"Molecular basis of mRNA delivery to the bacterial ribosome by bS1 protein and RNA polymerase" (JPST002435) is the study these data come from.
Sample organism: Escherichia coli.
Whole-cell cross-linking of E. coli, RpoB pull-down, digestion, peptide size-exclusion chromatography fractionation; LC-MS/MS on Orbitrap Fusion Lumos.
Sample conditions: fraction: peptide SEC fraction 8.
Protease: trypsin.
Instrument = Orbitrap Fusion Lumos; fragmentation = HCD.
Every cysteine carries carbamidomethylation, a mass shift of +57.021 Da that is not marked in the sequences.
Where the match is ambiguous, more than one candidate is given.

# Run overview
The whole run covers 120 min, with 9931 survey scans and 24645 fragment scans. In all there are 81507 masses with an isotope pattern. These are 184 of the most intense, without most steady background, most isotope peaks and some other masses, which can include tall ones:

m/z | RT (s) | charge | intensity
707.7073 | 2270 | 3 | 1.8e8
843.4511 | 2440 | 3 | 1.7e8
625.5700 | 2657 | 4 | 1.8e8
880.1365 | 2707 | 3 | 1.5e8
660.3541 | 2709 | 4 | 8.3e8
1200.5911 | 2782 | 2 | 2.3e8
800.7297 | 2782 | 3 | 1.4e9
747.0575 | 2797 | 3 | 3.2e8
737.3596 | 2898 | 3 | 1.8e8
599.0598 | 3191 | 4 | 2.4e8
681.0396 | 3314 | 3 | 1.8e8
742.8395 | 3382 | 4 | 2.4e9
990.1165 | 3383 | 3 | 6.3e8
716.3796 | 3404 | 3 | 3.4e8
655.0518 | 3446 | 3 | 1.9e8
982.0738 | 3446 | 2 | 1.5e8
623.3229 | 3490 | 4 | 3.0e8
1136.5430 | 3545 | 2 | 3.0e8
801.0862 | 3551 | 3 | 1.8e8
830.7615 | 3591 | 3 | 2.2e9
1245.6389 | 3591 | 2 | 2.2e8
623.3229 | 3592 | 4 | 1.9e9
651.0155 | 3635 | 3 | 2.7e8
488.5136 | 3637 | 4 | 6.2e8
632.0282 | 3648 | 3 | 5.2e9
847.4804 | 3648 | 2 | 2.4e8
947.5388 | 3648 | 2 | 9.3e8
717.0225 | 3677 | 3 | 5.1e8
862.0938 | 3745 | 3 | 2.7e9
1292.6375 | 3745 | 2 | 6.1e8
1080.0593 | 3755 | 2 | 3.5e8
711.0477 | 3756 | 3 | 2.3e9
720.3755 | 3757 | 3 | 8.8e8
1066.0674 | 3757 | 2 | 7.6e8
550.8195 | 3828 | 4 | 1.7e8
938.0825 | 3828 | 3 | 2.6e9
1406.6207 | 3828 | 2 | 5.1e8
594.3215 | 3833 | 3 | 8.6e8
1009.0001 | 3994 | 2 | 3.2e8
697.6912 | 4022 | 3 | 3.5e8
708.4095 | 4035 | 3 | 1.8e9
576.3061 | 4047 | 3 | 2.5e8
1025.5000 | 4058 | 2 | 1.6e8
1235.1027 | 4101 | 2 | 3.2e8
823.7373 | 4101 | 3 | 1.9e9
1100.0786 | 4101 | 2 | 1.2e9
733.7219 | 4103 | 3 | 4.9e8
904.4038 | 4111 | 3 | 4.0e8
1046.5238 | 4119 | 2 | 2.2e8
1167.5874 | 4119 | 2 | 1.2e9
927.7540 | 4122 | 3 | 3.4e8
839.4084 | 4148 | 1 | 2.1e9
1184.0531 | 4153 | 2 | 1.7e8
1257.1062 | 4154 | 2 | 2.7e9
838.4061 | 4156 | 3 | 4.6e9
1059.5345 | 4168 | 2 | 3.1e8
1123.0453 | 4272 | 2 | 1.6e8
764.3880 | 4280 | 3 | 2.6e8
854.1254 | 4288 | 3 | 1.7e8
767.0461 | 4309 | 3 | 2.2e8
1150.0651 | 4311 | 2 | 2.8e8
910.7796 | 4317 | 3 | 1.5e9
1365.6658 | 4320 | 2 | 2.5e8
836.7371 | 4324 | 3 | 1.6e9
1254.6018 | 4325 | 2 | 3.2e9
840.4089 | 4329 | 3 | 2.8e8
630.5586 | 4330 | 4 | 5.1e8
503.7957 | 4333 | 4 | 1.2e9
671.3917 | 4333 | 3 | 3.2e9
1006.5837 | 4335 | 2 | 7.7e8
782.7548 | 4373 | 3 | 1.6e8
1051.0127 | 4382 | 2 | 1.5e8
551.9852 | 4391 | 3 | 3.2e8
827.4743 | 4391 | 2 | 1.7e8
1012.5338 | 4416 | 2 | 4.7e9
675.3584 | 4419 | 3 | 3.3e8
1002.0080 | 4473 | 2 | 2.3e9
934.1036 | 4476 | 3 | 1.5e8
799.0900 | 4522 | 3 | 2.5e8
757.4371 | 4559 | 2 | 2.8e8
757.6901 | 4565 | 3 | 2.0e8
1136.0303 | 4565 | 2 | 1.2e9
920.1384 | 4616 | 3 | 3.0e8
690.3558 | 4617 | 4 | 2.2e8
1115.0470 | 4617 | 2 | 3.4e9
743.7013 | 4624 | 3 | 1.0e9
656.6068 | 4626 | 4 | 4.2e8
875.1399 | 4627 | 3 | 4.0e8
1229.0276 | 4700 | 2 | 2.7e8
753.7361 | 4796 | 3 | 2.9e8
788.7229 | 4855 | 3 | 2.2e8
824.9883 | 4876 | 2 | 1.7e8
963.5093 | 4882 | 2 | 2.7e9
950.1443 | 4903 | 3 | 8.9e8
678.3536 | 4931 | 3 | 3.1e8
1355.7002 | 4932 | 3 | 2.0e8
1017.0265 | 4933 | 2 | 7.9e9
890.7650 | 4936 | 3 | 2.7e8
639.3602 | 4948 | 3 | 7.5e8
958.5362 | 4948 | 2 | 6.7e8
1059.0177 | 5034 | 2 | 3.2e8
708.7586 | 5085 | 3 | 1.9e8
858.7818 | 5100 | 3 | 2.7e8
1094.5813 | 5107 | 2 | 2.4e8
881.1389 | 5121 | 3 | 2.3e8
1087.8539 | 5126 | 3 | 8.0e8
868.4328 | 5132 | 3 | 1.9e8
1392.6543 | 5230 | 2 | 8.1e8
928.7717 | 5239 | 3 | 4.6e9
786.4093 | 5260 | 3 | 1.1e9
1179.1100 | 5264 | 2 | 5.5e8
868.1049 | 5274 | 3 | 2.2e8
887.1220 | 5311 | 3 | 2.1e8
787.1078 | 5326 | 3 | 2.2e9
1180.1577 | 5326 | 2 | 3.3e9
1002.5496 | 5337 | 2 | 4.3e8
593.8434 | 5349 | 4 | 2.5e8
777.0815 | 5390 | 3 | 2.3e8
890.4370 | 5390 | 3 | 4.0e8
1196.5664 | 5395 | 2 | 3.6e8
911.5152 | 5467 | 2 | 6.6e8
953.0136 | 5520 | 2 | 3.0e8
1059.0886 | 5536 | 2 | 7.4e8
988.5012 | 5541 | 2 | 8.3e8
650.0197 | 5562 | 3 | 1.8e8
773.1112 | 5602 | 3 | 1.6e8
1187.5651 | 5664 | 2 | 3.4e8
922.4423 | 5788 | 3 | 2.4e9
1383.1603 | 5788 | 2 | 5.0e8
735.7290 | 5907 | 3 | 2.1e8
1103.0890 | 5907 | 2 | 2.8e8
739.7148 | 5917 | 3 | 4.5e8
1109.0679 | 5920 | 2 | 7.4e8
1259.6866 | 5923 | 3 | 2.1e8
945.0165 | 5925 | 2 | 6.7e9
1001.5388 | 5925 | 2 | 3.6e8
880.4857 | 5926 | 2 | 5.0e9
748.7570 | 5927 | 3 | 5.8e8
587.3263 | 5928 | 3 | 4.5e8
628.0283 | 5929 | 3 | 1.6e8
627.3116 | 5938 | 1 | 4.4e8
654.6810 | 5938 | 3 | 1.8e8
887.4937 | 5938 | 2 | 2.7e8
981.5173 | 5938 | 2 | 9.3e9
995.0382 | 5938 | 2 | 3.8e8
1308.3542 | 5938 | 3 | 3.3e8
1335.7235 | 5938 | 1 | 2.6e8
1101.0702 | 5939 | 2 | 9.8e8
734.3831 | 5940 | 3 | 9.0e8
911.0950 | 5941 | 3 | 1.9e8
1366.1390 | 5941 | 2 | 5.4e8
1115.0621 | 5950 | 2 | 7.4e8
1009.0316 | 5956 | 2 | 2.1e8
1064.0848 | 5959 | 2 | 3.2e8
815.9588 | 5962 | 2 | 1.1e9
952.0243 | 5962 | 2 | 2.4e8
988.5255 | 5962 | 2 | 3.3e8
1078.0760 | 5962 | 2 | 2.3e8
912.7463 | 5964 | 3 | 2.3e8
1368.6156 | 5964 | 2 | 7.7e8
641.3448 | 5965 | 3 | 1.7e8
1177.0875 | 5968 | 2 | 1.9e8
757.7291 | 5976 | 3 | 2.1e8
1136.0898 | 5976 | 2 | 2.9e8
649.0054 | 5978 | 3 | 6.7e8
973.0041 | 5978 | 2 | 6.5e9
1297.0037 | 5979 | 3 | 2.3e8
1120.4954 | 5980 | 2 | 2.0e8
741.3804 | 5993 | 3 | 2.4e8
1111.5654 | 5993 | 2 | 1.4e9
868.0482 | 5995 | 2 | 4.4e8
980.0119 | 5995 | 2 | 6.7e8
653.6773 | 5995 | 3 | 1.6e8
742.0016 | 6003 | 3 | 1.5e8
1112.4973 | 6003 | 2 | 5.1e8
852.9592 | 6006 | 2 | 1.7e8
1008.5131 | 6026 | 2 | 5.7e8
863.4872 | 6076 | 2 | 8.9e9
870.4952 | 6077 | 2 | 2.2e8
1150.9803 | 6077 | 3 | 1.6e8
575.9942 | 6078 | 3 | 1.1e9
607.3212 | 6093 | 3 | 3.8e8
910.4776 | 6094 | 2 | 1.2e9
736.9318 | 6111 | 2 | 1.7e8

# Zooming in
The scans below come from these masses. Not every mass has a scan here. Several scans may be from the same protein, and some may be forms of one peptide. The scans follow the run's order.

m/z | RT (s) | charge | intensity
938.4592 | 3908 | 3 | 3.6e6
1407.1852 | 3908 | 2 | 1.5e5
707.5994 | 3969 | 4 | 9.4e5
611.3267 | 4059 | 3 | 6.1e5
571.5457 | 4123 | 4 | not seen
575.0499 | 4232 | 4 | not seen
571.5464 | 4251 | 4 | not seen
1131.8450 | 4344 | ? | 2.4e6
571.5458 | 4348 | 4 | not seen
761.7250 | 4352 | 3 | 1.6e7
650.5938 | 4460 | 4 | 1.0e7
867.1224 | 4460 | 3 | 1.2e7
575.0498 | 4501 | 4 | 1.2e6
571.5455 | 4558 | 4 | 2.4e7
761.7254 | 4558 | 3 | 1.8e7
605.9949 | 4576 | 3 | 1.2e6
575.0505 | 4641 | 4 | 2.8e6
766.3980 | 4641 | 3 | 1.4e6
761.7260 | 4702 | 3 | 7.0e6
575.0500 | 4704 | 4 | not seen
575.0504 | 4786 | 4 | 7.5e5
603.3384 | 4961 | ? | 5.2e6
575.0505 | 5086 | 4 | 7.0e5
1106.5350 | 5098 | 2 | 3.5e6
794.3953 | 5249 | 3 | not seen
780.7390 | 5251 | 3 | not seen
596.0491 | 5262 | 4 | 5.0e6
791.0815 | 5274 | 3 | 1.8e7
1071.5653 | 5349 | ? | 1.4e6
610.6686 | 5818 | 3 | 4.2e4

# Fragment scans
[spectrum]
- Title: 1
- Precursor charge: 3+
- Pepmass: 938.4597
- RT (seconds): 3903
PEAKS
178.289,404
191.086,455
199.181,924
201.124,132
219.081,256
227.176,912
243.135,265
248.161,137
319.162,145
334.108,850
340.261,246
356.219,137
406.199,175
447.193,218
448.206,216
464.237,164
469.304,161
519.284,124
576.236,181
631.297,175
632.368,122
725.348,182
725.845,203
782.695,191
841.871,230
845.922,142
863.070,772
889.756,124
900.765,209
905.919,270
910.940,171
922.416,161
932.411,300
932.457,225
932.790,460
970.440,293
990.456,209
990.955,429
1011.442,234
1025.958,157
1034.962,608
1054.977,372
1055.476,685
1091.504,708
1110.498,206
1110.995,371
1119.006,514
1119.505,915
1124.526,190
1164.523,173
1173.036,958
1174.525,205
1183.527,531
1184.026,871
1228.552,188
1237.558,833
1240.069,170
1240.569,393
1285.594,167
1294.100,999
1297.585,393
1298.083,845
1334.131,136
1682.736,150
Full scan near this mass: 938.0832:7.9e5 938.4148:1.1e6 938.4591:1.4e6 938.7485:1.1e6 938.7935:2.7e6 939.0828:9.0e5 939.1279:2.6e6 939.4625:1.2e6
Assignments:
  319.162 y3 +GDK
  448.206 y4 +E
  1011.442 y8
  1124.526 y9 +L
  631.297 y10^2+ +H
  1682.736 y13 +YEE
  841.871 y13^2+
  905.919 y14^2+ +K
  970.440 y15^2+ +E
  1034.962 y16^2+ +E
  1091.504 y17^2+ +L
  1173.036 y18^2+ +Y
  1237.558 y19^2+ +E
  1294.100 y20^2+ +L
  863.070 y20^3+
  900.765 y21^3+ +L
  227.176 b2 +LL
  340.261 b3 +L
  469.304 b4 +E
  632.368 b5 +Y
  1334.131 b21^2+
  1025.958 y16-H2O^2+
  1164.523 y18-NH3^2+
  1228.552 y19-H2O^2+
  1285.594 y20-NH3^2+
  199.181 a2
  932.457 p-H2O^3+
  932.790 p-NH3^3+
  243.135 LE internal
  356.219 LLE internal
  406.199 LEY internal
  519.284 LLEY internal
First choice: LLLEYLEEKYEEHLYERDEGDK
Confidence: 99%
Source protein: Glutathione S-transferase class-mu 26 kDa isozyme (P08515, Schistosoma japonicum)
Probable second peptide in the scan: SMDLEQECEQLREELNETNSETK, charge 3, m/z 938.08; its peaks: b2 219.081, y2 248.161, b3 334.108, b4 447.193, y4 464.237, b5 576.236, y8 922.416

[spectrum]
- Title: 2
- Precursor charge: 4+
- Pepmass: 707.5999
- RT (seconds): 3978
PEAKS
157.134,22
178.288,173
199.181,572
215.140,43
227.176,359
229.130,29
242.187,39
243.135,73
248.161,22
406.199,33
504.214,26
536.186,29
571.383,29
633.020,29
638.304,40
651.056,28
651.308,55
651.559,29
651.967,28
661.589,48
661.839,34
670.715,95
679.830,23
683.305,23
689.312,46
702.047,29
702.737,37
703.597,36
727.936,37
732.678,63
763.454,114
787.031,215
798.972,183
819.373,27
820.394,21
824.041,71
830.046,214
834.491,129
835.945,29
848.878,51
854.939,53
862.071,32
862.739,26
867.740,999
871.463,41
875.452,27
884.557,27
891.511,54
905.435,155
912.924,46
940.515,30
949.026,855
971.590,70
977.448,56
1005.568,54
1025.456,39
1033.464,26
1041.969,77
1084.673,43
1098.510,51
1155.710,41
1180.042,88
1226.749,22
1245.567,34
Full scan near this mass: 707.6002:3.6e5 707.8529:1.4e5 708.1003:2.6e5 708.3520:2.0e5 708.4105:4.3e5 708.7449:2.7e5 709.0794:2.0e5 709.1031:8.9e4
Assignments:
  1025.456 y8
  638.304 y10^2+ +HL
  848.878 y13^2+ +YEE
  912.924 y14^2+ +K
  977.448 y15^2+ +E
  651.967 y15^3+
  1041.969 y16^2+ +E
  1098.510 y17^2+ +L
  732.678 y17^3+
  1180.042 y18^2+ +Y
  787.031 y18^3+
  830.046 y19^3+ +E
  867.740 y20^3+ +L
  651.056 y20^4+
  905.435 y21^3+ +L
  227.176 b2 +LL
  1033.464 y16-NH3^2+
  199.181 a2
  215.140 LE-CO internal
  243.135 LE internal
  406.199 LEY internal
  651.308 y20^4+ isotope
  651.559 y20^4+ 2nd isotope
First choice: LLLEYLEEKYEEHLYERDE(me)GDK
Confidence: 25%
Also possible: LLLEYLEEKYEEHLYE(me)RDEGDK, 25%; LLLEYLEEKYEEHLYER(me)DEGDK, 15%; LLLEYLEEKYEEHLYERD(me)EGDK, 10%; another sequence or form, 25%
The doubt is over which residue is modified.
Source protein: Glutathione S-transferase class-mu 26 kDa isozyme (P08515, Schistosoma japonicum), if the peptide is right

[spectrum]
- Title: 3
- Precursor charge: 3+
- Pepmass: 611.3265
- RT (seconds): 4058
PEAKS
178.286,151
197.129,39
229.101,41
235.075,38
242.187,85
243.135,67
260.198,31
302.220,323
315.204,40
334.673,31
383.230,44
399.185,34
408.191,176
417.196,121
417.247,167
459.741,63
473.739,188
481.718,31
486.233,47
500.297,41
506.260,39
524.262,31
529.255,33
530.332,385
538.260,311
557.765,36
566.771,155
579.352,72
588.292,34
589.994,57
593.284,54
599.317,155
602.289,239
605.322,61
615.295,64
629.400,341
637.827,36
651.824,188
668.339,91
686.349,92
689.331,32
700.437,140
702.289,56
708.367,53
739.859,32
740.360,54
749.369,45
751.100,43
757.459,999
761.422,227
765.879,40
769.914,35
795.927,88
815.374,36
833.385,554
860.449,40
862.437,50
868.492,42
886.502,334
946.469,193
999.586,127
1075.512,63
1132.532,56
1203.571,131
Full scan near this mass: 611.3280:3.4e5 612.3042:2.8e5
Assignments:
  302.220 y2 +IR(me)
  417.247 y3 +D
  530.332 y4 +L
  629.400 y5 +V
  315.204 y5^2+
  700.437 y6 +A
  757.459 y7 +G
  886.502 y8 +E
  999.586 y9 +L
  500.297 y9^2+
  486.233 b4
  599.317 b5 +I
  686.349 b6 +S
  833.385 b7 +M(ox)
  417.196 b7^2+
  946.469 b8 +L
  473.739 b8^2+
  1075.512 b9 +E
  538.260 b9^2+
  1132.532 b10 +G
  566.771 b10^2+
  1203.571 b11 +A
  602.289 b11^2+
  651.824 b12^2+ +V
  708.367 b13^2+ +L
  765.879 b14^2+ +D
  868.492 y8-H2O
  668.339 b6-H2O
  334.673 b6-H2O^2+
  815.374 b7-H2O
  408.191 b7-H2O^2+
  529.255 b9-H2O^2+
  557.765 b10-H2O^2+
  593.284 b11-H2O^2+
  589.994 p-CH4SO^3+
  605.322 p-H2O^3+
  235.075 SM(ox) internal
  243.135 EI internal
First choice: ERAEISM(ox)LEGAVLDIR(me)
Confidence: 85%
Also possible: another sequence or form, 15%
Source protein: Glutathione S-transferase class-mu 26 kDa isozyme (P08515, Schistosoma japonicum)

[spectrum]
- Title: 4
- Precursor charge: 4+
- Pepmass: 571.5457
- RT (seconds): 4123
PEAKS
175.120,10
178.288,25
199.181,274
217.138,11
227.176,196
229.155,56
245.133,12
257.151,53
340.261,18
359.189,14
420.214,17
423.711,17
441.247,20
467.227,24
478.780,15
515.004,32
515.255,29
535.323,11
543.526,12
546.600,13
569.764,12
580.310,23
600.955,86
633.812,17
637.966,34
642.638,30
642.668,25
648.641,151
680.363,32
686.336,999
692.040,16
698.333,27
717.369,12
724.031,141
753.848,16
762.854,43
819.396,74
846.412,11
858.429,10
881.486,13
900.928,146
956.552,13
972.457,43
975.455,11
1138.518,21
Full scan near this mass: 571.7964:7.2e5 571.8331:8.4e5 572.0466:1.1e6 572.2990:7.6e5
Compared with scan 1, the neutral mass is about 530.20 Da lighter. The peaks in common include scan 1's b2 and b3. Moved by the same mass, divided by the ion's charge: that scan's y19^2+ to 972.457 (y14^2+ here), y20^3+ to 686.336 (y15^3+ here), y21^3+ to 724.031 (y16^3+ here).
Assignments:
  175.120 y1 +R
  467.227 y3 +YE
  580.310 y4 +L
  717.369 y5 +H
  359.189 y5^2+
  846.412 y6 +E
  423.711 y6^2+
  975.455 y7 +E
  1138.518 y8 +Y
  569.764 y8^2+
  633.812 y9^2+ +K
  698.333 y10^2+ +E
  762.854 y11^2+ +E
  819.396 y12^2+ +L
  546.600 y12^3+
  900.928 y13^2+ +Y
  600.955 y13^3+
  972.457 y14^2+ +E(me)
  648.641 y14^3+
  686.336 y15^3+ +L
  515.004 y15^4+
  724.031 y16^3+ +L
  227.176 b2 +LL
  340.261 b3 +L
  753.848 y11-H2O^2+
  199.181 a2
  229.155 LE(me)-CO internal
  257.151 LE(me) internal
  420.214 LE(me)Y internal
  515.255 y15^4+ isotope
First choice: LLLE(me)YLEEKYEEHLYER
Confidence: 90%
Source protein: Glutathione S-transferase class-mu 26 kDa isozyme (P08515, Schistosoma japonicum)

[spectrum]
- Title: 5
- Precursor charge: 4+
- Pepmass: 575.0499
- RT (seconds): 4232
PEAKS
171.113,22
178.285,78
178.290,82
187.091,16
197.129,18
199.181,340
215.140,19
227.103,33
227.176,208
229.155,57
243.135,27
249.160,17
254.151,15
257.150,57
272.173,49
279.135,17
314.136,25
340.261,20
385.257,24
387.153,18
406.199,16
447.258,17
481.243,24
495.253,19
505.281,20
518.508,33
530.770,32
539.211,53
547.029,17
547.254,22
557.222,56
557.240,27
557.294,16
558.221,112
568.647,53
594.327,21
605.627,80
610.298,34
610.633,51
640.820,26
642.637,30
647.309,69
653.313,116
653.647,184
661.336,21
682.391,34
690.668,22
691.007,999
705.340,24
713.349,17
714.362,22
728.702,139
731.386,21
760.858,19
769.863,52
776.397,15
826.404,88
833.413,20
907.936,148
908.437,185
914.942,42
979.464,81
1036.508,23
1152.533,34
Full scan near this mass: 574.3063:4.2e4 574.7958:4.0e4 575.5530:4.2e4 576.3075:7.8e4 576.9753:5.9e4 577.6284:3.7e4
Relative to scan 4, the neutral mass is about 14.02 Da heavier. Shared peaks include that scan's b2 and b3. Shifted by that mass, divided by the ion's charge: that scan's y3 to 481.243, y4 to 594.327, y5 to 731.386, y8 to 1152.533, y9^2+ to 640.820.
Assignments:
  481.243 y3 +YE(me)R
  594.327 y4 +L
  731.386 y5 +H
  1152.533 y8 +YEE
  640.820 y9^2+ +K
  705.340 y10^2+ +E
  769.863 y11^2+ +E
  826.404 y12^2+ +L
  907.936 y13^2+ +Y
  605.627 y13^3+
  979.464 y14^2+ +E(me)
  653.313 y14^3+
  691.007 y15^3+ +L
  518.508 y15^4+
  728.702 y16^3+ +L
  227.176 b2 +LL
  340.261 b3 +L
  714.362 y5-NH3
  760.858 y11-H2O^2+
  199.181 a2
  215.140 LE-CO internal
  229.155 LE(me)-CO internal
  243.135 LE internal
  257.150 LE(me) internal
  406.199 YLE internal
  653.647 y14^3+ isotope
  908.437 y13^2+ isotope
First choice: LLLE(me)YLEEKYEEHLYE(me)R
Confidence: 80%
Also possible: another sequence or form, 20%
Source protein: Glutathione S-transferase class-mu 26 kDa isozyme (P08515, Schistosoma japonicum), if the peptide is right

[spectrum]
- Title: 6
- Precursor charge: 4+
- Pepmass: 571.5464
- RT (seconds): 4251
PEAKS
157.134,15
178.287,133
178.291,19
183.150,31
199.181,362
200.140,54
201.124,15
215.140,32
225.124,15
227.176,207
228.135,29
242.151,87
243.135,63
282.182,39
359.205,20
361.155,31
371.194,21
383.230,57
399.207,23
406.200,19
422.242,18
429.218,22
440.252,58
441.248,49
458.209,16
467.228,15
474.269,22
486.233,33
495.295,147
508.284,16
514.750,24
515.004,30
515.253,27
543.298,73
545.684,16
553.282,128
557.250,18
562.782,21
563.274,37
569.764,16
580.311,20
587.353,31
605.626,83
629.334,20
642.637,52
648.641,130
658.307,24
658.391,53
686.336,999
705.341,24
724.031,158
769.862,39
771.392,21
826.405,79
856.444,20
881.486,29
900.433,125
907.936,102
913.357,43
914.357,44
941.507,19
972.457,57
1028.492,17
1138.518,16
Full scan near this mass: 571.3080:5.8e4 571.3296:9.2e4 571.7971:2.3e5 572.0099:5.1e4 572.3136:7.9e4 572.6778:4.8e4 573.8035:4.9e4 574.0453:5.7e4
The same precursor as scan 4, but 2 min later. A modification may sit on another residue here, which would move the fragments between the two sites. Shared peaks include scan 4's y4, y8, y8^2+, y14^2+, y14^3+, y15^3+, y15^4+ and y16^3+.
Assignments:
  467.228 y3 +YER
  580.311 y4 +L
  1138.518 y8
  569.764 y8^2+
  705.341 y10^2+ +E(me)K
  769.862 y11^2+ +E
  826.405 y12^2+ +L
  907.936 y13^2+ +Y
  605.626 y13^3+
  972.457 y14^2+ +E
  648.641 y14^3+
  686.336 y15^3+ +L
  515.004 y15^4+
  724.031 y16^3+ +L
  227.176 b2 +LL
  199.181 a2
  215.140 LE-CO internal
  225.124 LE-H2O internal
  243.135 LE internal
  406.200 LEY internal
  515.253 y15^4+ isotope
First choice: LLLEYLEE(me)KYEEHLYER
Confidence: 75%
Also possible: LLLEYLEEK(me)YEEHLYER, 10%; LLLEYLE(me)EKYEEHLYER, 5%
The doubt is over which residue is modified.
Source protein: Glutathione S-transferase class-mu 26 kDa isozyme (P08515, Schistosoma japonicum)

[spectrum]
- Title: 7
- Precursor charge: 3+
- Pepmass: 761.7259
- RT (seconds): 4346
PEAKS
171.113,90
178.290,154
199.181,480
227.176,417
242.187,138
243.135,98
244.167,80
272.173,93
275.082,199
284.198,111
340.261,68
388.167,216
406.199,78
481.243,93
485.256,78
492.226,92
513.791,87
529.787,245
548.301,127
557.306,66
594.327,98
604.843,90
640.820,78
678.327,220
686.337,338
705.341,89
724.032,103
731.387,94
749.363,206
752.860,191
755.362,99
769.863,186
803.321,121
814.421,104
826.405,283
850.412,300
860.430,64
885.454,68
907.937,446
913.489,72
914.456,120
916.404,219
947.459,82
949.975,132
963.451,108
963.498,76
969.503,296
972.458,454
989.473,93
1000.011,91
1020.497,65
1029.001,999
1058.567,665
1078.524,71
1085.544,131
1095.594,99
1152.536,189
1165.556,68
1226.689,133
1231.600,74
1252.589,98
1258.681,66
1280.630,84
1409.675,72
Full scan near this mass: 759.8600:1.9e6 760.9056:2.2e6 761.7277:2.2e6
The same neutral mass as scan 4, in a different charge state, but 4 min later. A modification may sit on another residue here, which would move the fragments between the two sites. The peaks in common include that scan's b2, b3, y14^2+, y15^3+ and y16^3+.
Assignments:
  481.243 y3 +YE(me)R
  594.327 y4 +L
  731.387 y5 +H
  860.430 y6 +E
  989.473 y7 +E
  1152.536 y8 +Y
  1280.630 y9 +K
  640.820 y9^2+
  1409.675 y10 +E
  705.341 y10^2+
  769.863 y11^2+ +E
  826.405 y12^2+ +L
  907.937 y13^2+ +Y
  972.458 y14^2+ +E
  1029.001 y15^2+ +L
  686.337 y15^3+
  1085.544 y16^2+ +L
  724.032 y16^3+
  227.176 b2 +LL
  340.261 b3 +L
  963.451 y14-H2O^2+
  1020.497 y15-NH3^2+
  199.181 a2
  243.135 LE internal
  406.199 LEY internal
First choice: LLLEYLEEKYEEHLYE(me)R
Confidence: 85%
Also possible: another sequence or form, 15%
Source protein: Glutathione S-transferase class-mu 26 kDa isozyme (P08515, Schistosoma japonicum)

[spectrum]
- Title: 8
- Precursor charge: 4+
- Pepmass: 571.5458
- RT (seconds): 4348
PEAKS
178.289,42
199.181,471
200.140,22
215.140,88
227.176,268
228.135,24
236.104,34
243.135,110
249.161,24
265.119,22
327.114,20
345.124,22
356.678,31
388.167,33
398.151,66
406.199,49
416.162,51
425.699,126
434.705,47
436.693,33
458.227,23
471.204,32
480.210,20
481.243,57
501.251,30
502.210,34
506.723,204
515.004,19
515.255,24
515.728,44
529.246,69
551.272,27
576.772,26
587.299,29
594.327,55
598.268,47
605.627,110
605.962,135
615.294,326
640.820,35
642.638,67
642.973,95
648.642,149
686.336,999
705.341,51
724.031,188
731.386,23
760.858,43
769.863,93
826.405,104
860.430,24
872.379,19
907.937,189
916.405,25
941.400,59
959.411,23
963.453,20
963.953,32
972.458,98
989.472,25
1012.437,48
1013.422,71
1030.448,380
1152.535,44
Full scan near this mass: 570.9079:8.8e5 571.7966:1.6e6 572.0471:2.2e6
Same precursor as scan 4, but 4 min later. A modification may sit on another residue here, which would move the fragments between the two sites. Recurring here: that scan's b2, y14^2+, y14^3+, y15^3+, y15^4+ and y16^3+.
Assignments:
  481.243 y3 +YE(me)R
  594.327 y4 +L
  731.386 y5 +H
  860.430 y6 +E
  989.472 y7 +E
  1152.535 y8 +Y
  576.772 y8^2+
  640.820 y9^2+ +K
  705.341 y10^2+ +E
  769.863 y11^2+ +E
  826.405 y12^2+ +L
  551.272 y12^3+
  907.937 y13^2+ +Y
  605.627 y13^3+
  972.458 y14^2+ +E
  648.642 y14^3+
  686.336 y15^3+ +L
  515.004 y15^4+
  724.031 y16^3+ +L
  227.176 b2 +LL
  760.858 y11-H2O^2+
  963.453 y14-H2O^2+
  963.953 y14-NH3^2+
  199.181 a2
  215.140 LE-CO internal
  243.135 LE internal
  406.199 LEY internal
  515.255 y15^4+ isotope
  605.962 y13^3+ isotope
First choice: LLLEYLEEKYEEHLYE(me)R
Confidence: 85%
Also possible: another sequence or form, 15%
Source protein: Glutathione S-transferase class-mu 26 kDa isozyme (P08515, Schistosoma japonicum)

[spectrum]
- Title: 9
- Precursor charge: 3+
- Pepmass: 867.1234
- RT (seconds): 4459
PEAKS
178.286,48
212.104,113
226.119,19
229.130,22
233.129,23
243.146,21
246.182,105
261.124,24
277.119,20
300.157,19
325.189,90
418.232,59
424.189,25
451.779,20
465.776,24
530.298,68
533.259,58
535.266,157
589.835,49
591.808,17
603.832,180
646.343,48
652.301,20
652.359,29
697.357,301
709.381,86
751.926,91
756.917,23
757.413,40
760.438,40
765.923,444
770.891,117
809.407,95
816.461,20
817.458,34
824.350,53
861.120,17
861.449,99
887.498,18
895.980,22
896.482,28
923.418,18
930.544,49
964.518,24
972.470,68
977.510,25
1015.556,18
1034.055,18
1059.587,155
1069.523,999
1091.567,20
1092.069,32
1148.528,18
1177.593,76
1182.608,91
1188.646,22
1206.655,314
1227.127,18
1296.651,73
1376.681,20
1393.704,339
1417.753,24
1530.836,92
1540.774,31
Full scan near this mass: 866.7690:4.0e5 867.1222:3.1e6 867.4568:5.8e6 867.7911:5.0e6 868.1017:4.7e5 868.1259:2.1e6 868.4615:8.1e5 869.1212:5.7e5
Assignments:
  246.182 y2 +VK
  418.232 y4 +GD
  533.259 y5 +D
  646.343 y6 +I
  809.407 y7 +Y
  972.470 y8 +Y
  1069.523 y9 +P
  535.266 y9^2+
  1182.608 y10 +L
  591.808 y10^2+
  1296.651 y11 +N
  1393.704 y12 +P
  697.357 y12^2+
  1540.774 y13 +F
  770.891 y13^2+
  243.146 b2 +NK
  760.438 b6
  817.458 b7 +G
  930.544 b8 +L
  465.776 b8^2+
  1059.587 b9 +E
  530.298 b9^2+
  1206.655 b10 +F
  603.832 b10^2+
  652.359 b11^2+ +P
  1417.753 b12 +N
  709.381 b12^2+
  1530.836 b13 +L
  765.923 b13^2+
  895.980 b15^2+ +PY
  977.510 b16^2+ +Y
  1034.055 b17^2+ +I
  1091.567 b18^2+ +D
  1177.593 b20^2+ +GD
  1227.127 b21^2+ +V
  1376.681 y12-NH3
  226.119 b2-NH3
  1188.646 b10-H2O
  756.917 b13-H2O^2+
  757.413 b13-NH3^2+
  861.120 p-H2O^3+
  861.449 p-NH3^3+
  212.104 PN internal
  233.129 PY-CO internal
  261.124 PY internal
  277.119 FE internal
  300.157 ELG internal
  325.189 PNL internal
  424.189 PYY internal
  652.301 PYYID internal
  896.482 b15^2+ isotope
  1092.069 b18^2+ isotope
First choice: NKKFELGLEFPNLPYYIDGDVK
Confidence: 99%
Source protein: Glutathione S-transferase class-mu 26 kDa isozyme (P08515, Schistosoma japonicum)

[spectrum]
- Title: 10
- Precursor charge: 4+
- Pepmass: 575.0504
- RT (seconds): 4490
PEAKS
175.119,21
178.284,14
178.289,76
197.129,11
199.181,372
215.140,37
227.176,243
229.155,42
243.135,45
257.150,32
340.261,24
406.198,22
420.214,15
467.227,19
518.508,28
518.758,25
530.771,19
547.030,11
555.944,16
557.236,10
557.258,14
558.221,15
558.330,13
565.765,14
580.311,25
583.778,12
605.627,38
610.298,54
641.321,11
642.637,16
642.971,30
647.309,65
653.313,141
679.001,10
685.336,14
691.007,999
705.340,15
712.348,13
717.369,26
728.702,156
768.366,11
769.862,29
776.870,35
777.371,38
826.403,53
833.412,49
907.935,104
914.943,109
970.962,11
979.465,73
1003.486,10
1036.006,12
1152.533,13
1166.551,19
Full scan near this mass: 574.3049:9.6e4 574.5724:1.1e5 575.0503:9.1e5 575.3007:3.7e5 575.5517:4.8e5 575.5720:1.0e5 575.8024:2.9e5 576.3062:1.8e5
Compared with scan 7, this peptide measures about 14.02 Da heavier. Shared peaks include scan 7's b2 and b3. Moved by the same mass, divided by the ion's charge: that scan's y7 to 1003.486, y8 to 1166.551, y10^2+ to 712.348, y11^2+ to 776.870, y12^2+ to 833.412.
Assignments:
  175.119 y1 +R
  467.227 y3 +YE
  580.311 y4 +L
  717.369 y5 +H
  1003.486 y7 +E(me)E(me)
  1166.551 y8 +Y
  583.778 y8^2+
  712.348 y10^2+ +EK
  776.870 y11^2+ +E
  833.412 y12^2+ +L
  555.944 y12^3+
  914.943 y13^2+ +Y
  610.298 y13^3+
  979.465 y14^2+ +E
  653.313 y14^3+
  1036.006 y15^2+ +L
  691.007 y15^3+
  518.508 y15^4+
  728.702 y16^3+ +L
  227.176 b2 +LL
  340.261 b3 +L
  199.181 a2
  215.140 LE-CO internal
  243.135 LE internal
  406.198 LEY internal
  518.758 y15^4+ isotope
  777.371 y11^2+ isotope
First choice: LLLEYLEEKYE(me)E(me)HLYER
Confidence: 85%
Also possible: another sequence or form, 15%
Source protein: Glutathione S-transferase class-mu 26 kDa isozyme (P08515, Schistosoma japonicum)

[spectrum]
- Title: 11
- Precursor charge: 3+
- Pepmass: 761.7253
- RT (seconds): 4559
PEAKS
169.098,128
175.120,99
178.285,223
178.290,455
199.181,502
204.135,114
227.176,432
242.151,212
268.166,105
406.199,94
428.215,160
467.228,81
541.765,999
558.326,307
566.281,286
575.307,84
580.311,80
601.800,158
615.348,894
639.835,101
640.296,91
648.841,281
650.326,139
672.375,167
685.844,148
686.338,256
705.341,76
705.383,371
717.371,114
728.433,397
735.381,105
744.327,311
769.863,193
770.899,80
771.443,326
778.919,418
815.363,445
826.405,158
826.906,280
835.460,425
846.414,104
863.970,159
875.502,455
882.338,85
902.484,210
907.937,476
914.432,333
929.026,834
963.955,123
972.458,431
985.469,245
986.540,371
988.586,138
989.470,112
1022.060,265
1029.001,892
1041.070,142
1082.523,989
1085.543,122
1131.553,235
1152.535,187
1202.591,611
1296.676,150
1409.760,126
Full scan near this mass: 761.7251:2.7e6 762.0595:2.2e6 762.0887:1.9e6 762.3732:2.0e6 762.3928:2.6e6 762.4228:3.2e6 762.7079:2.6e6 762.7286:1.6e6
Same neutral mass as scan 8, at another charge, but 4 min later. A modification may sit on another residue here, which would move the fragments between the two sites. Shared peaks include that scan's y7, y8, y10^2+, y11^2+, y12^2+, y13^2+, y14^2+ and y15^3+.
Assignments:
  175.120 y1 +R
  467.228 y3 +YE
  580.311 y4 +L
  717.371 y5 +H
  846.414 y6 +E
  989.470 y7 +E(me)
  1152.535 y8 +Y
  705.341 y10^2+ +EK
  769.863 y11^2+ +E
  826.405 y12^2+ +L
  907.937 y13^2+ +Y
  972.458 y14^2+ +E
  1029.001 y15^2+ +L
  686.338 y15^3+
  1085.543 y16^2+ +L
  227.176 b2 +LL
  199.181 a2
  406.199 LEY internal
  826.906 y12^2+ isotope
First choice: LLLEYLEEKYE(me)EHLYER
Confidence: 85%
Also possible: another sequence or form, 15%
Source protein: Glutathione S-transferase class-mu 26 kDa isozyme (P08515, Schistosoma japonicum)

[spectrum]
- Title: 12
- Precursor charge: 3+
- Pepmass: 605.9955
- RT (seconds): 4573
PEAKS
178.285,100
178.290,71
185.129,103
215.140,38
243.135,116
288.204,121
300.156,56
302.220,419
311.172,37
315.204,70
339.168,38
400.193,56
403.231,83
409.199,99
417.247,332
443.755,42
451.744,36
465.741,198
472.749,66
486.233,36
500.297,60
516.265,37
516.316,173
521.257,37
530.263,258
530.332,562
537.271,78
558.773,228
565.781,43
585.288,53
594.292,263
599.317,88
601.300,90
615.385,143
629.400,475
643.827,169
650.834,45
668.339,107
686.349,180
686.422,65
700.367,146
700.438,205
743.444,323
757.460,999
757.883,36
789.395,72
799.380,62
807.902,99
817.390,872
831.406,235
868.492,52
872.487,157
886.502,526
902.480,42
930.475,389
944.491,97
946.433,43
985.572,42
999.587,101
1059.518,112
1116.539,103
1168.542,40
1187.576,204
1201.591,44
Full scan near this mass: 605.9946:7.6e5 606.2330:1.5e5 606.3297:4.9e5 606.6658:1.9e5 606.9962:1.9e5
Assignments:
  302.220 y2 +IR(me)
  417.247 y3 +D
  530.332 y4 +L
  629.400 y5 +V
  315.204 y5^2+
  700.438 y6 +A
  757.460 y7 +G
  886.502 y8 +E
  443.755 y8^2+
  999.587 y9 +L
  500.297 y9^2+
  486.233 b4
  599.317 b5 +I
  686.349 b6 +S
  817.390 b7 +M
  409.199 b7^2+
  930.475 b8 +L
  465.741 b8^2+
  1059.518 b9 +E
  530.263 b9^2+
  1116.539 b10 +G
  558.773 b10^2+
  1187.576 b11 +A
  594.292 b11^2+
  643.827 b12^2+ +V
  700.367 b13^2+ +L
  757.883 b14^2+ +D
  868.492 y8-H2O
  668.339 b6-H2O
  799.380 b7-H2O
  400.193 b7-H2O^2+
  521.257 b9-H2O^2+
  585.288 b11-H2O^2+
  789.395 a7
  902.480 a8
  215.140 EI-CO internal
  243.135 EI internal
  300.156 LEG internal
First choice: ERAEISMLEGAVLDIR(me)
Confidence: 45%
Also possible: ERAEISMLEGAVLD(me)IR, 45%
The doubt is over which residue is modified.
Source protein: Glutathione S-transferase class-mu 26 kDa isozyme (P08515, Schistosoma japonicum)

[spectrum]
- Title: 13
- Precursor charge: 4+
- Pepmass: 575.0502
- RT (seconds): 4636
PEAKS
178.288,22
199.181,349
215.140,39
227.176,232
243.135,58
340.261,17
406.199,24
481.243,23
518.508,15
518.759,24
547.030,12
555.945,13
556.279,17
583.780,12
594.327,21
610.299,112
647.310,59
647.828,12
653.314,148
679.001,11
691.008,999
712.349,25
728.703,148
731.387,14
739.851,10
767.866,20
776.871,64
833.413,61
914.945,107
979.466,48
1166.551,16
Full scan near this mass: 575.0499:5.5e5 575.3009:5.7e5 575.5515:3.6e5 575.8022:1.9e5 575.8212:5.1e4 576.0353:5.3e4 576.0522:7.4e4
Assignments:
  481.243 y3 +YE(me)R
  594.327 y4 +L
  731.387 y5 +H
  1166.551 y8 +YE(me)E
  583.780 y8^2+
  647.828 y9^2+ +K
  712.349 y10^2+ +E
  776.871 y11^2+ +E
  833.413 y12^2+ +L
  555.945 y12^3+
  914.945 y13^2+ +Y
  610.299 y13^3+
  979.466 y14^2+ +E
  653.314 y14^3+
  691.008 y15^3+ +L
  518.508 y15^4+
  728.703 y16^3+ +L
  227.176 b2 +LL
  340.261 b3 +L
  767.866 y11-H2O^2+
  199.181 a2
  215.140 LE-CO internal
  243.135 LE internal
  406.199 LEY internal
  518.759 y15^4+ isotope
  556.279 y12^3+ isotope
First choice: LLLEYLEEKYE(me)EHLYE(me)R
Confidence: 40%
Also possible: LLLEYLEEKYEE(me)HLYE(me)R, 40%; another sequence or form, 20%
The doubt is over which residue is modified.
Source protein: Glutathione S-transferase class-mu 26 kDa isozyme (P08515, Schistosoma japonicum)

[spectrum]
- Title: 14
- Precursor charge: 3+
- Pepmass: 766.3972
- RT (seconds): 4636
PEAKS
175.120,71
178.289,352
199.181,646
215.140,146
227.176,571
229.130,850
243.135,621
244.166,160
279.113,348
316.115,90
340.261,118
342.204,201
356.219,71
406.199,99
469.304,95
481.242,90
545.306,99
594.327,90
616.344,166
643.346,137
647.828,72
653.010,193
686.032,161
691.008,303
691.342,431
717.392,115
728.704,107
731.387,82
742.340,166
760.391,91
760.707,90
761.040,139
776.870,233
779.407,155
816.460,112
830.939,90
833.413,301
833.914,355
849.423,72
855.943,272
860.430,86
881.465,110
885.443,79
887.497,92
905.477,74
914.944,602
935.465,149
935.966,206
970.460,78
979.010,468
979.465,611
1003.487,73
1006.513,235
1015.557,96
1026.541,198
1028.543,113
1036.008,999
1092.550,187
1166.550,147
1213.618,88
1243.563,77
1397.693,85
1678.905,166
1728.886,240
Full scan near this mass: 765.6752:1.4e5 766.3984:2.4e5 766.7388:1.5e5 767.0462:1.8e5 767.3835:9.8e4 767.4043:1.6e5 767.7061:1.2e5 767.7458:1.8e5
The same neutral mass as scan 10, at another charge, but 2 min later. A modification may sit on another residue here, which would move the fragments between the two sites. The peaks in common include that scan's y8, y11^2+, y12^2+, y13^2+, y14^2+, y15^2+, y15^3+ and y16^3+.
Assignments:
  175.120 y1 +R
  481.242 y3 +YE(me)
  594.327 y4 +L
  731.387 y5 +H
  860.430 y6 +E
  1003.487 y7 +E(me)
  1166.550 y8 +Y
  647.828 y9^2+ +K
  776.870 y11^2+ +EE
  833.413 y12^2+ +L
  914.944 y13^2+ +Y
  979.465 y14^2+ +E
  1036.008 y15^2+ +L
  691.008 y15^3+
  1092.550 y16^2+ +L
  728.704 y16^3+
  227.176 b2 +LL
  340.261 b3 +L
  469.304 b4 +E
  970.460 y14-H2O^2+
  199.181 a2
  760.391 p-H2O^3+
  356.219 LLE internal
  406.199 LEY internal
  691.342 y15^3+ isotope
  833.914 y12^2+ isotope
First choice: LLLEYLEEKYE(me)EHLYE(me)R
Confidence: 85%
Also possible: another sequence or form, 15%
Source protein: Glutathione S-transferase class-mu 26 kDa isozyme (P08515, Schistosoma japonicum)

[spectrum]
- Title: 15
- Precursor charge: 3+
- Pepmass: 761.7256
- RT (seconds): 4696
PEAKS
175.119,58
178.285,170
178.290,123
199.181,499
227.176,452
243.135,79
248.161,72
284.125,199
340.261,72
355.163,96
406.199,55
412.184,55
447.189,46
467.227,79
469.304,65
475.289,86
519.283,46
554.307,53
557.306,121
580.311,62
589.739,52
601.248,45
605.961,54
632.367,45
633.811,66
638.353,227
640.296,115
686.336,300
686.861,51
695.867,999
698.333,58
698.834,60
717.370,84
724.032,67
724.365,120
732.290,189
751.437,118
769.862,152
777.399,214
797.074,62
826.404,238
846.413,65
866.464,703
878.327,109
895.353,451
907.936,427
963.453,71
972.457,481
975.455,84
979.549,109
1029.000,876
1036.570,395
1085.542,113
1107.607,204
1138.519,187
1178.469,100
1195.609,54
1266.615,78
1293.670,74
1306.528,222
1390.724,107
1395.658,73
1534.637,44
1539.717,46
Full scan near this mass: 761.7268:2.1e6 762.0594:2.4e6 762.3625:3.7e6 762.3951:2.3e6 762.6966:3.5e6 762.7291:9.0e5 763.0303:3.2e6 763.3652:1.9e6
The same neutral mass as scan 8, in a different charge state, but 6 min later. A modification may sit on another residue here, which would move the fragments between the two sites. Shared peaks include scan 8's b2, y11^2+, y12^2+, y13^2+, y14^2+, y15^3+ and y16^3+.
Assignments:
  175.119 y1 +R
  467.227 y3 +YE
  580.311 y4 +L
  717.370 y5 +H
  846.413 y6 +E
  975.455 y7 +E
  1138.519 y8 +Y
  1266.615 y9 +K
  633.811 y9^2+
  1395.658 y10 +E
  698.333 y10^2+
  769.862 y11^2+ +E(me)
  826.404 y12^2+ +L
  907.936 y13^2+ +Y
  972.457 y14^2+ +E
  1029.000 y15^2+ +L
  686.336 y15^3+
  1085.542 y16^2+ +L
  724.032 y16^3+
  227.176 b2 +LL
  340.261 b3 +L
  469.304 b4 +E
  632.367 b5 +Y
  963.453 y14-H2O^2+
  199.181 a2
  243.135 LE internal
  406.199 LEY internal
  519.283 LLEY internal
  698.834 y10^2+ isotope
  724.365 y16^3+ isotope
First choice: LLLEYLE(me)EKYEEHLYER
Confidence: 90%
Source protein: Glutathione S-transferase class-mu 26 kDa isozyme (P08515, Schistosoma japonicum)

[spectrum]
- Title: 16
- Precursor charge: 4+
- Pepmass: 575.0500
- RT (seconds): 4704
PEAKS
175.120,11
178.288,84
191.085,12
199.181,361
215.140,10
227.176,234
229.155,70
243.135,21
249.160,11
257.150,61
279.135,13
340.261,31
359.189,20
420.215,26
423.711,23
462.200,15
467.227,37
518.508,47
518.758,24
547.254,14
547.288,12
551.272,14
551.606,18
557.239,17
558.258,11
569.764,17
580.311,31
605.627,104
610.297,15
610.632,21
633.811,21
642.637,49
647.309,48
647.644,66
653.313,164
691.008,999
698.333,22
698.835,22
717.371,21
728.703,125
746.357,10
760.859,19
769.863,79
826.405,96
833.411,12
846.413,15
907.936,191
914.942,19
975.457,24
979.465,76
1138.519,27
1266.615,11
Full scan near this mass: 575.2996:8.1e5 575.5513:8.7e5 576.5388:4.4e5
Same neutral mass as scan 14, at another charge. A modification may sit on another residue here, which would move the fragments between the two sites. The peaks in common include that scan's b2, b3, y1, y14^2+, y15^3+ and y16^3+.
Assignments:
  175.120 y1 +R
  467.227 y3 +YE
  580.311 y4 +L
  717.371 y5 +H
  359.189 y5^2+
  846.413 y6 +E
  423.711 y6^2+
  975.457 y7 +E
  1138.519 y8 +Y
  569.764 y8^2+
  1266.615 y9 +K
  633.811 y9^2+
  698.333 y10^2+ +E
  769.863 y11^2+ +E(me)
  826.405 y12^2+ +L
  551.272 y12^3+
  907.936 y13^2+ +Y
  605.627 y13^3+
  979.465 y14^2+ +E(me)
  653.313 y14^3+
  691.008 y15^3+ +L
  518.508 y15^4+
  728.703 y16^3+ +L
  227.176 b2 +LL
  340.261 b3 +L
  760.859 y11-H2O^2+
  199.181 a2
  229.155 LE(me)-CO internal
  257.150 LE(me) internal
  420.215 LE(me)Y internal
  518.758 y15^4+ isotope
  551.606 y12^3+ isotope
  698.835 y10^2+ isotope
First choice: LLLE(me)YLE(me)EKYEEHLYER
Confidence: 80%
Also possible: LLLE(me)YLEE(me)KYEEHLYER, 5%
The doubt is over which residue is modified.
Source protein: Glutathione S-transferase class-mu 26 kDa isozyme (P08515, Schistosoma japonicum)

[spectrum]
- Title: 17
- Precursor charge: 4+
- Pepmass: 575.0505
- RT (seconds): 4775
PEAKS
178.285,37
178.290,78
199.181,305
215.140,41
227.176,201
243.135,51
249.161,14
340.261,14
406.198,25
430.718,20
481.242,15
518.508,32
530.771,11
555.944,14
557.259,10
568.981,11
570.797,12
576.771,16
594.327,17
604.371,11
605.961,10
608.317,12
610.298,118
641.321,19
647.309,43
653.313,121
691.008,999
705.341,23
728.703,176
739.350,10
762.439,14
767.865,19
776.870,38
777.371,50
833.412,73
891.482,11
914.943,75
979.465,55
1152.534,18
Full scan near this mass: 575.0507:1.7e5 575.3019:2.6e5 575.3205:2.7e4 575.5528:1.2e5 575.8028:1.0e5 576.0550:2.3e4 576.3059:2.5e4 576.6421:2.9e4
The same precursor as scan 10, but 5 min later. A modification may sit on another residue here, which would move the fragments between the two sites. Shared peaks include that scan's y12^3+, y13^2+, y13^3+, y14^2+, y14^3+, y15^3+, y15^4+ and y16^3+.
Assignments:
  481.242 y3 +YE(me)R
  594.327 y4 +L
  430.718 y6^2+ +EH
  1152.534 y8 +YE
  576.771 y8^2+
  705.341 y10^2+ +EK
  776.870 y11^2+ +E(me)
  833.412 y12^2+ +L
  555.944 y12^3+
  914.943 y13^2+ +Y
  610.298 y13^3+
  979.465 y14^2+ +E
  653.313 y14^3+
  691.008 y15^3+ +L
  518.508 y15^4+
  728.703 y16^3+ +L
  227.176 b2 +LL
  340.261 b3 +L
  767.865 y11-H2O^2+
  199.181 a2
  570.797 p-NH3^4+
  215.140 LE-CO internal
  243.135 LE internal
  406.198 LEY internal
  777.371 y11^2+ isotope
First choice: LLLEYLE(me)EKYEEHLYE(me)R
Confidence: 75%
Also possible: LLLEYLEE(me)KYEEHLYE(me)R, 5%; another sequence or form, 20%
The doubt is over which residue is modified.
Source protein: Glutathione S-transferase class-mu 26 kDa isozyme (P08515, Schistosoma japonicum)

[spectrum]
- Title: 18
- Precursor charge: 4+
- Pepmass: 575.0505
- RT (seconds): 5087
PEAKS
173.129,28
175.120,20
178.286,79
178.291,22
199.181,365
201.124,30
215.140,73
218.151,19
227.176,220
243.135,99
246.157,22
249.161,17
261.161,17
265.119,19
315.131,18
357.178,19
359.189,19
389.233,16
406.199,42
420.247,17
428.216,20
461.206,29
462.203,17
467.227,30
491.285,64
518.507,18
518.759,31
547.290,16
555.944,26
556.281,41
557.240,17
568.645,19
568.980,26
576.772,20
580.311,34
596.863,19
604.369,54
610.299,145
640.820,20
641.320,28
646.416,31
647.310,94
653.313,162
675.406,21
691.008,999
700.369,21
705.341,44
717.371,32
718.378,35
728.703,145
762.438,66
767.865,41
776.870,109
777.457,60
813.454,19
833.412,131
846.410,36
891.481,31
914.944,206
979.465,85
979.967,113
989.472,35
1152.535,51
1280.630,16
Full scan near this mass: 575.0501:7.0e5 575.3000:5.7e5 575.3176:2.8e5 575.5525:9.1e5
Same precursor as scan 10, but 10 min later. A modification may sit on another residue here, which would move the fragments between the two sites. The peaks in common include that scan's y12^3+, y13^2+, y13^3+, y14^2+, y14^3+, y15^3+, y15^4+ and y16^3+.
Assignments:
  175.120 y1 +R
  467.227 y3 +YE
  580.311 y4 +L
  717.371 y5 +H
  359.189 y5^2+
  846.410 y6 +E
  989.472 y7 +E(me)
  1152.535 y8 +Y
  576.772 y8^2+
  1280.630 y9 +K
  640.820 y9^2+
  705.341 y10^2+ +E
  776.870 y11^2+ +E(me)
  833.412 y12^2+ +L
  555.944 y12^3+
  914.944 y13^2+ +Y
  610.299 y13^3+
  979.465 y14^2+ +E
  653.313 y14^3+
  691.008 y15^3+ +L
  518.507 y15^4+
  728.703 y16^3+ +L
  227.176 b2 +LL
  767.865 y11-H2O^2+
  199.181 a2
  215.140 LE-CO internal
  243.135 LE internal
  406.199 LEY internal
  518.759 y15^4+ isotope
  556.281 y12^3+ isotope
  641.320 y9^2+ isotope
  979.967 y14^2+ isotope
First choice: LLLEYLE(me)EKYE(me)EHLYER
Confidence: 80%
Also possible: LLLEYLE(me)EKYEE(me)HLYER, 5%; another sequence or form, 15%
The doubt is over which residue is modified.
Source protein: Glutathione S-transferase class-mu 26 kDa isozyme (P08515, Schistosoma japonicum)

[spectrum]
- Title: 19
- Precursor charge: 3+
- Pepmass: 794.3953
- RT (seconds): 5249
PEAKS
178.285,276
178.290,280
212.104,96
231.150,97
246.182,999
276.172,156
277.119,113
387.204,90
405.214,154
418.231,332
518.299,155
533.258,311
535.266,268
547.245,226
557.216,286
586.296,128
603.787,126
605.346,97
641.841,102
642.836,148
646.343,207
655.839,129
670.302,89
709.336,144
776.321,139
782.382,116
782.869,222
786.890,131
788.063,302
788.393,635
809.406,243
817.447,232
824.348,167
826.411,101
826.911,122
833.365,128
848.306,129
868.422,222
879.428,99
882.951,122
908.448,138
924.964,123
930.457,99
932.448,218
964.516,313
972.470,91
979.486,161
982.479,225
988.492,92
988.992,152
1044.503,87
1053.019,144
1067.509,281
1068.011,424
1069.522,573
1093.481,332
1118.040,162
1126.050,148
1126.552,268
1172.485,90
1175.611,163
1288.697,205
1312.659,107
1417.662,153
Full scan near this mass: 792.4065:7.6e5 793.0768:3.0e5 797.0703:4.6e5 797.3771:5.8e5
Assignments: none
First choice: no peptide assigned

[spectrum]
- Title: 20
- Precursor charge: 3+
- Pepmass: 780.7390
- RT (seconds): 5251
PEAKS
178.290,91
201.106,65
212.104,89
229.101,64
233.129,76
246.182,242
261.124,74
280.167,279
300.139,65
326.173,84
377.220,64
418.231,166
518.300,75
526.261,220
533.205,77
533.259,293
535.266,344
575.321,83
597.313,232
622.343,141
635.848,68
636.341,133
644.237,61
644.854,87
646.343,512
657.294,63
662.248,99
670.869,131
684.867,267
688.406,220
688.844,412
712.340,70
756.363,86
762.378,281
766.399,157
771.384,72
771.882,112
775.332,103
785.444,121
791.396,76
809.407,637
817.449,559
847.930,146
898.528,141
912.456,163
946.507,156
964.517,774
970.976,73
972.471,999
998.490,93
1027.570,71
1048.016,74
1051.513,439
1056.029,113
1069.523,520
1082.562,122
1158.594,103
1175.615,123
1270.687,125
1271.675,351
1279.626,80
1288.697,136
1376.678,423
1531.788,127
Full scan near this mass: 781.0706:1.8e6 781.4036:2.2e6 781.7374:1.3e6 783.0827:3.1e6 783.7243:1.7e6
Assignments:
  246.182 y2 +VK
  418.231 y4 +GD
  533.259 y5 +D
  646.343 y6 +I
  809.407 y7 +Y
  972.471 y8 +Y
  1069.523 y9 +P
  535.266 y9^2+
  1279.626 y11 +N(-nh3)L
  1376.678 y12 +P
  688.844 y12^2+
  762.378 y13^2+ +F
  518.300 b4
  575.321 b5 +G
  688.406 b6 +L
  817.449 b7 +E
  964.517 b8 +F
  1158.594 b10 +PN(-nh3)
  1271.675 b11 +L
  636.341 b11^2+
  684.867 b12^2+ +P
  1531.788 b13 +Y
  766.399 b13^2+
  847.930 b14^2+ +Y
  1048.016 b18^2+
  201.106 y4-NH3^2+
  791.396 y7-H2O
  1051.513 y9-H2O
  526.261 y9-H2O^2+
  946.507 b8-H2O
  377.220 a3
  233.129 PY-CO internal
  261.124 PY internal
First choice: KFELGLEFPN(-nh3)LPYYIDGDVK
Confidence: 30%
Also possible: another sequence or form, 70%
Source protein: Glutathione S-transferase class-mu 26 kDa isozyme (P08515, Schistosoma japonicum), if the peptide is right

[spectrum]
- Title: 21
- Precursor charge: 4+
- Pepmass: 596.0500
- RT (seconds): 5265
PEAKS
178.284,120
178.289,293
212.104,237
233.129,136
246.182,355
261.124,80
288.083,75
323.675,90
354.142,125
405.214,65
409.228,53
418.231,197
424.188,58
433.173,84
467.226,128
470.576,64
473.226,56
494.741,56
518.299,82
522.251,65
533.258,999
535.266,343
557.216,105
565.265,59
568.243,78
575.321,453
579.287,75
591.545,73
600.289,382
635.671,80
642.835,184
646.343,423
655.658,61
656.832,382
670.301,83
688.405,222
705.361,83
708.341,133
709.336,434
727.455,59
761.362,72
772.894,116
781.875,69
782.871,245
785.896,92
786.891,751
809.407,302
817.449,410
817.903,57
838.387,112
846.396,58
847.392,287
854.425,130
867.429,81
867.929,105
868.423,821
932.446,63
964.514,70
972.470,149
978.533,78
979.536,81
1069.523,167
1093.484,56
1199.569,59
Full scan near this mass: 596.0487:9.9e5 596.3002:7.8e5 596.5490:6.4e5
Assignments: none
First choice: no reliable match

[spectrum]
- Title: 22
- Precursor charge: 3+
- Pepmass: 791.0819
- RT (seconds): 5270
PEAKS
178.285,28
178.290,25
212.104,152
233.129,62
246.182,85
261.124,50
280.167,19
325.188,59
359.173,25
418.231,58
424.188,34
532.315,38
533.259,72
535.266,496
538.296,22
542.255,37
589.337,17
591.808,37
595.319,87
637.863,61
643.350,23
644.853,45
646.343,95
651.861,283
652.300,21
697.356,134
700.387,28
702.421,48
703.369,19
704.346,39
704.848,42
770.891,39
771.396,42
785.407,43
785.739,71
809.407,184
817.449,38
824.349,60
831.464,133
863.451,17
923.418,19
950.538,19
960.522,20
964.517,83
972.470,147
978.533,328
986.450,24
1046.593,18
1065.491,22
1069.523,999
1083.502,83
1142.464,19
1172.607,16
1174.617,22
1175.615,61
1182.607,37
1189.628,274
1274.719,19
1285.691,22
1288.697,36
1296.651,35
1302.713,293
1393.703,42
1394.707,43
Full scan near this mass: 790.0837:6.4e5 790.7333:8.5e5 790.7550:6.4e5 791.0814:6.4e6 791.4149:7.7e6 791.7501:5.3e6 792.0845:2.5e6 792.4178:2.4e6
Against scan 9, this peptide measures about 228.12 Da lighter. Recurring here: that scan's y9, y9^2+, y10, y10^2+, y11, y12, y12^2+ and y13^2+. Moved by the same mass: that scan's b6 to 532.315 (b4 here), b7 to 589.337 (b5 here), b8 to 702.421 (b6 here), b9 to 831.464 (b7 here), b10 to 978.533 (b8 here).
Assignments:
  246.182 y2 +VK
  418.231 y4 +GD
  533.259 y5 +D
  646.343 y6 +I
  809.407 y7 +Y
  972.470 y8 +Y
  1069.523 y9 +P
  535.266 y9^2+
  1182.607 y10 +L
  591.808 y10^2+
  1296.651 y11 +N
  1393.703 y12 +P
  697.356 y12^2+
  770.891 y13^2+ +F
  532.315 b4
  589.337 b5 +G
  702.421 b6 +L
  831.464 b7 +E
  978.533 b8 +F
  538.296 b9^2+ +P
  1189.628 b10 +N
  595.319 b10^2+
  1302.713 b11 +L
  651.861 b11^2+
  700.387 b12^2+ +P
  863.451 b14^2+ +YY
  960.522 b8-H2O
  1172.607 b10-NH3
  1285.691 b11-NH3
  643.350 b11-NH3^2+
  950.538 a8
  1274.719 a11
  785.407 p-NH3^3+
  212.104 PN internal
  233.129 PY-CO internal
  261.124 PY internal
  325.188 PNL internal
  359.173 FPN internal
  424.188 PYY internal
  652.300 PYYID internal
  771.396 y13^2+ isotope
  785.739 p-NH3^3+ isotope
  1394.707 y12 isotope
First choice: KFE(me)LGLEFPNLPYYIDGDVK
Confidence: 75%
Also possible: K(me)FELGLEFPNLPYYIDGDVK, 10%; another sequence or form, 15%
The doubt is over which residue is modified.
Source protein: Glutathione S-transferase class-mu 26 kDa isozyme (P08515, Schistosoma japonicum)

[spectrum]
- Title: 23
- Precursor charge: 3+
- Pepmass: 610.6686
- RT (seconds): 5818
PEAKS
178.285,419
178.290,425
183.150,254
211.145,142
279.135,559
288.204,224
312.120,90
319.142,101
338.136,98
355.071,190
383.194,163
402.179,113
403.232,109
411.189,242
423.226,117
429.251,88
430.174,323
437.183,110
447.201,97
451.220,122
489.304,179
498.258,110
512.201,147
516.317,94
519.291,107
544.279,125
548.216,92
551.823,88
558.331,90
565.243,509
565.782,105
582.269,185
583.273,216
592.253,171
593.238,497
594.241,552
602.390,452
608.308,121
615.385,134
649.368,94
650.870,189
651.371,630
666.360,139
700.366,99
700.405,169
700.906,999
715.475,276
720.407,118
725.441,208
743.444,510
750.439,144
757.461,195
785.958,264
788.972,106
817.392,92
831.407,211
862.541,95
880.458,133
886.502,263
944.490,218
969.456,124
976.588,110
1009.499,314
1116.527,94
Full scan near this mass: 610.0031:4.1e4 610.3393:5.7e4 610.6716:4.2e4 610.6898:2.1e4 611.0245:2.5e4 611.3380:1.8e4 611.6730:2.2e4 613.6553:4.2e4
Assignments:
  288.204 y2 +IR
  403.232 y3 +D
  516.317 y4 +L
  615.385 y5 +V
  743.444 y7 +GA
  886.502 y8 +E(me)
  700.366 b6
  831.407 b7 +M
  944.490 b8 +L
  544.279 b9^2+ +E(me)
  608.308 b11^2+ +GA
First choice: E(me)RAEISMLE(me)GAVLDIR
Confidence: 35%
Also possible: ERAE(me)ISMLE(me)GAVLDIR, 35%; ER(me)AEISMLE(me)GAVLDIR, 20%; another sequence or form, 10%
The doubt is over which residue is modified.
Source protein: Glutathione S-transferase class-mu 26 kDa isozyme (P08515, Schistosoma japonicum)

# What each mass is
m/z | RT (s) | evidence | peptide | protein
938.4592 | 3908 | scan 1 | LLLEYLEEKYEEHLYERDEGDK | Glutathione S-transferase class-mu 26 kDa isozyme (P08515)
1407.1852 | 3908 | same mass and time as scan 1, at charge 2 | LLLEYLEEKYEEHLYERDEGDK | Glutathione S-transferase class-mu 26 kDa isozyme (P08515)
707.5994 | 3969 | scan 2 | LLLEYLEEKYEEHLYERDE(me)GDK (only a guess) | Glutathione S-transferase class-mu 26 kDa isozyme (P08515), if the peptide is right
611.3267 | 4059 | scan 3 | ERAEISM(ox)LEGAVLDIR(me) | Glutathione S-transferase class-mu 26 kDa isozyme (P08515)
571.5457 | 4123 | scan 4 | LLLE(me)YLEEKYEEHLYER | Glutathione S-transferase class-mu 26 kDa isozyme (P08515)
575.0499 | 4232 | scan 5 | LLLE(me)YLEEKYEEHLYE(me)R (uncertain) | Glutathione S-transferase class-mu 26 kDa isozyme (P08515), if the peptide is right
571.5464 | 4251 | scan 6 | LLLEYLEE(me)KYEEHLYER (site uncertain) | Glutathione S-transferase class-mu 26 kDa isozyme (P08515)
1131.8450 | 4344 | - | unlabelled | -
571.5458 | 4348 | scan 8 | LLLEYLEEKYEEHLYE(me)R | Glutathione S-transferase class-mu 26 kDa isozyme (P08515)
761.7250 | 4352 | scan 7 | LLLEYLEEKYEEHLYE(me)R | Glutathione S-transferase class-mu 26 kDa isozyme (P08515)
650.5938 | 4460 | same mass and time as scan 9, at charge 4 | NKKFELGLEFPNLPYYIDGDVK | Glutathione S-transferase class-mu 26 kDa isozyme (P08515)
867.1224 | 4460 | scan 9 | NKKFELGLEFPNLPYYIDGDVK | Glutathione S-transferase class-mu 26 kDa isozyme (P08515)
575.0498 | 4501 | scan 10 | LLLEYLEEKYE(me)E(me)HLYER | Glutathione S-transferase class-mu 26 kDa isozyme (P08515)
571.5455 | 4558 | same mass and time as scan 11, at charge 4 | LLLEYLEEKYE(me)EHLYER | Glutathione S-transferase class-mu 26 kDa isozyme (P08515)
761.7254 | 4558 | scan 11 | LLLEYLEEKYE(me)EHLYER | Glutathione S-transferase class-mu 26 kDa isozyme (P08515)
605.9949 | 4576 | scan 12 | ERAEISMLEGAVLDIR(me) (site uncertain) | Glutathione S-transferase class-mu 26 kDa isozyme (P08515)
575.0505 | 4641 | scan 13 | LLLEYLEEKYE(me)EHLYE(me)R (site uncertain) | Glutathione S-transferase class-mu 26 kDa isozyme (P08515)
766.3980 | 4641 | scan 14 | LLLEYLEEKYE(me)EHLYE(me)R | Glutathione S-transferase class-mu 26 kDa isozyme (P08515)
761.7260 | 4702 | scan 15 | LLLEYLE(me)EKYEEHLYER | Glutathione S-transferase class-mu 26 kDa isozyme (P08515)
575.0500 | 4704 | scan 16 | LLLE(me)YLE(me)EKYEEHLYER (site uncertain) | Glutathione S-transferase class-mu 26 kDa isozyme (P08515)
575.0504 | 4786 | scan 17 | LLLEYLE(me)EKYEEHLYE(me)R (site uncertain) | Glutathione S-transferase class-mu 26 kDa isozyme (P08515)
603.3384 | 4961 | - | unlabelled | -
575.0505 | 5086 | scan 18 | LLLEYLE(me)EKYE(me)EHLYER (site uncertain) | Glutathione S-transferase class-mu 26 kDa isozyme (P08515)
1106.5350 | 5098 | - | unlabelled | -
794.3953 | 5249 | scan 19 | unlabelled | -
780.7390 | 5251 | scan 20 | KFELGLEFPN(-nh3)LPYYIDGDVK (only a guess) | Glutathione S-transferase class-mu 26 kDa isozyme (P08515), if the peptide is right
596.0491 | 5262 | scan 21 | unlabelled | -
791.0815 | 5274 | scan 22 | KFE(me)LGLEFPNLPYYIDGDVK (site uncertain) | Glutathione S-transferase class-mu 26 kDa isozyme (P08515)
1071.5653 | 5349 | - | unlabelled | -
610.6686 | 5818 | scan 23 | E(me)RAEISMLE(me)GAVLDIR (site uncertain) | Glutathione S-transferase class-mu 26 kDa isozyme (P08515)

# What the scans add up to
- Scans 1, 3, 4, 6, 7, 8, 9, 10, 11, 12, 13, 14, 15, 16, 17, 18, 22 and 23: 5 peptides of Glutathione S-transferase class-mu 26 kDa isozyme (P08515, Schistosoma japonicum). These scans cover residues 19-40, 43-64 and 88-103 of its 218 residues. Scans 2, 5 and 20 may belong here too.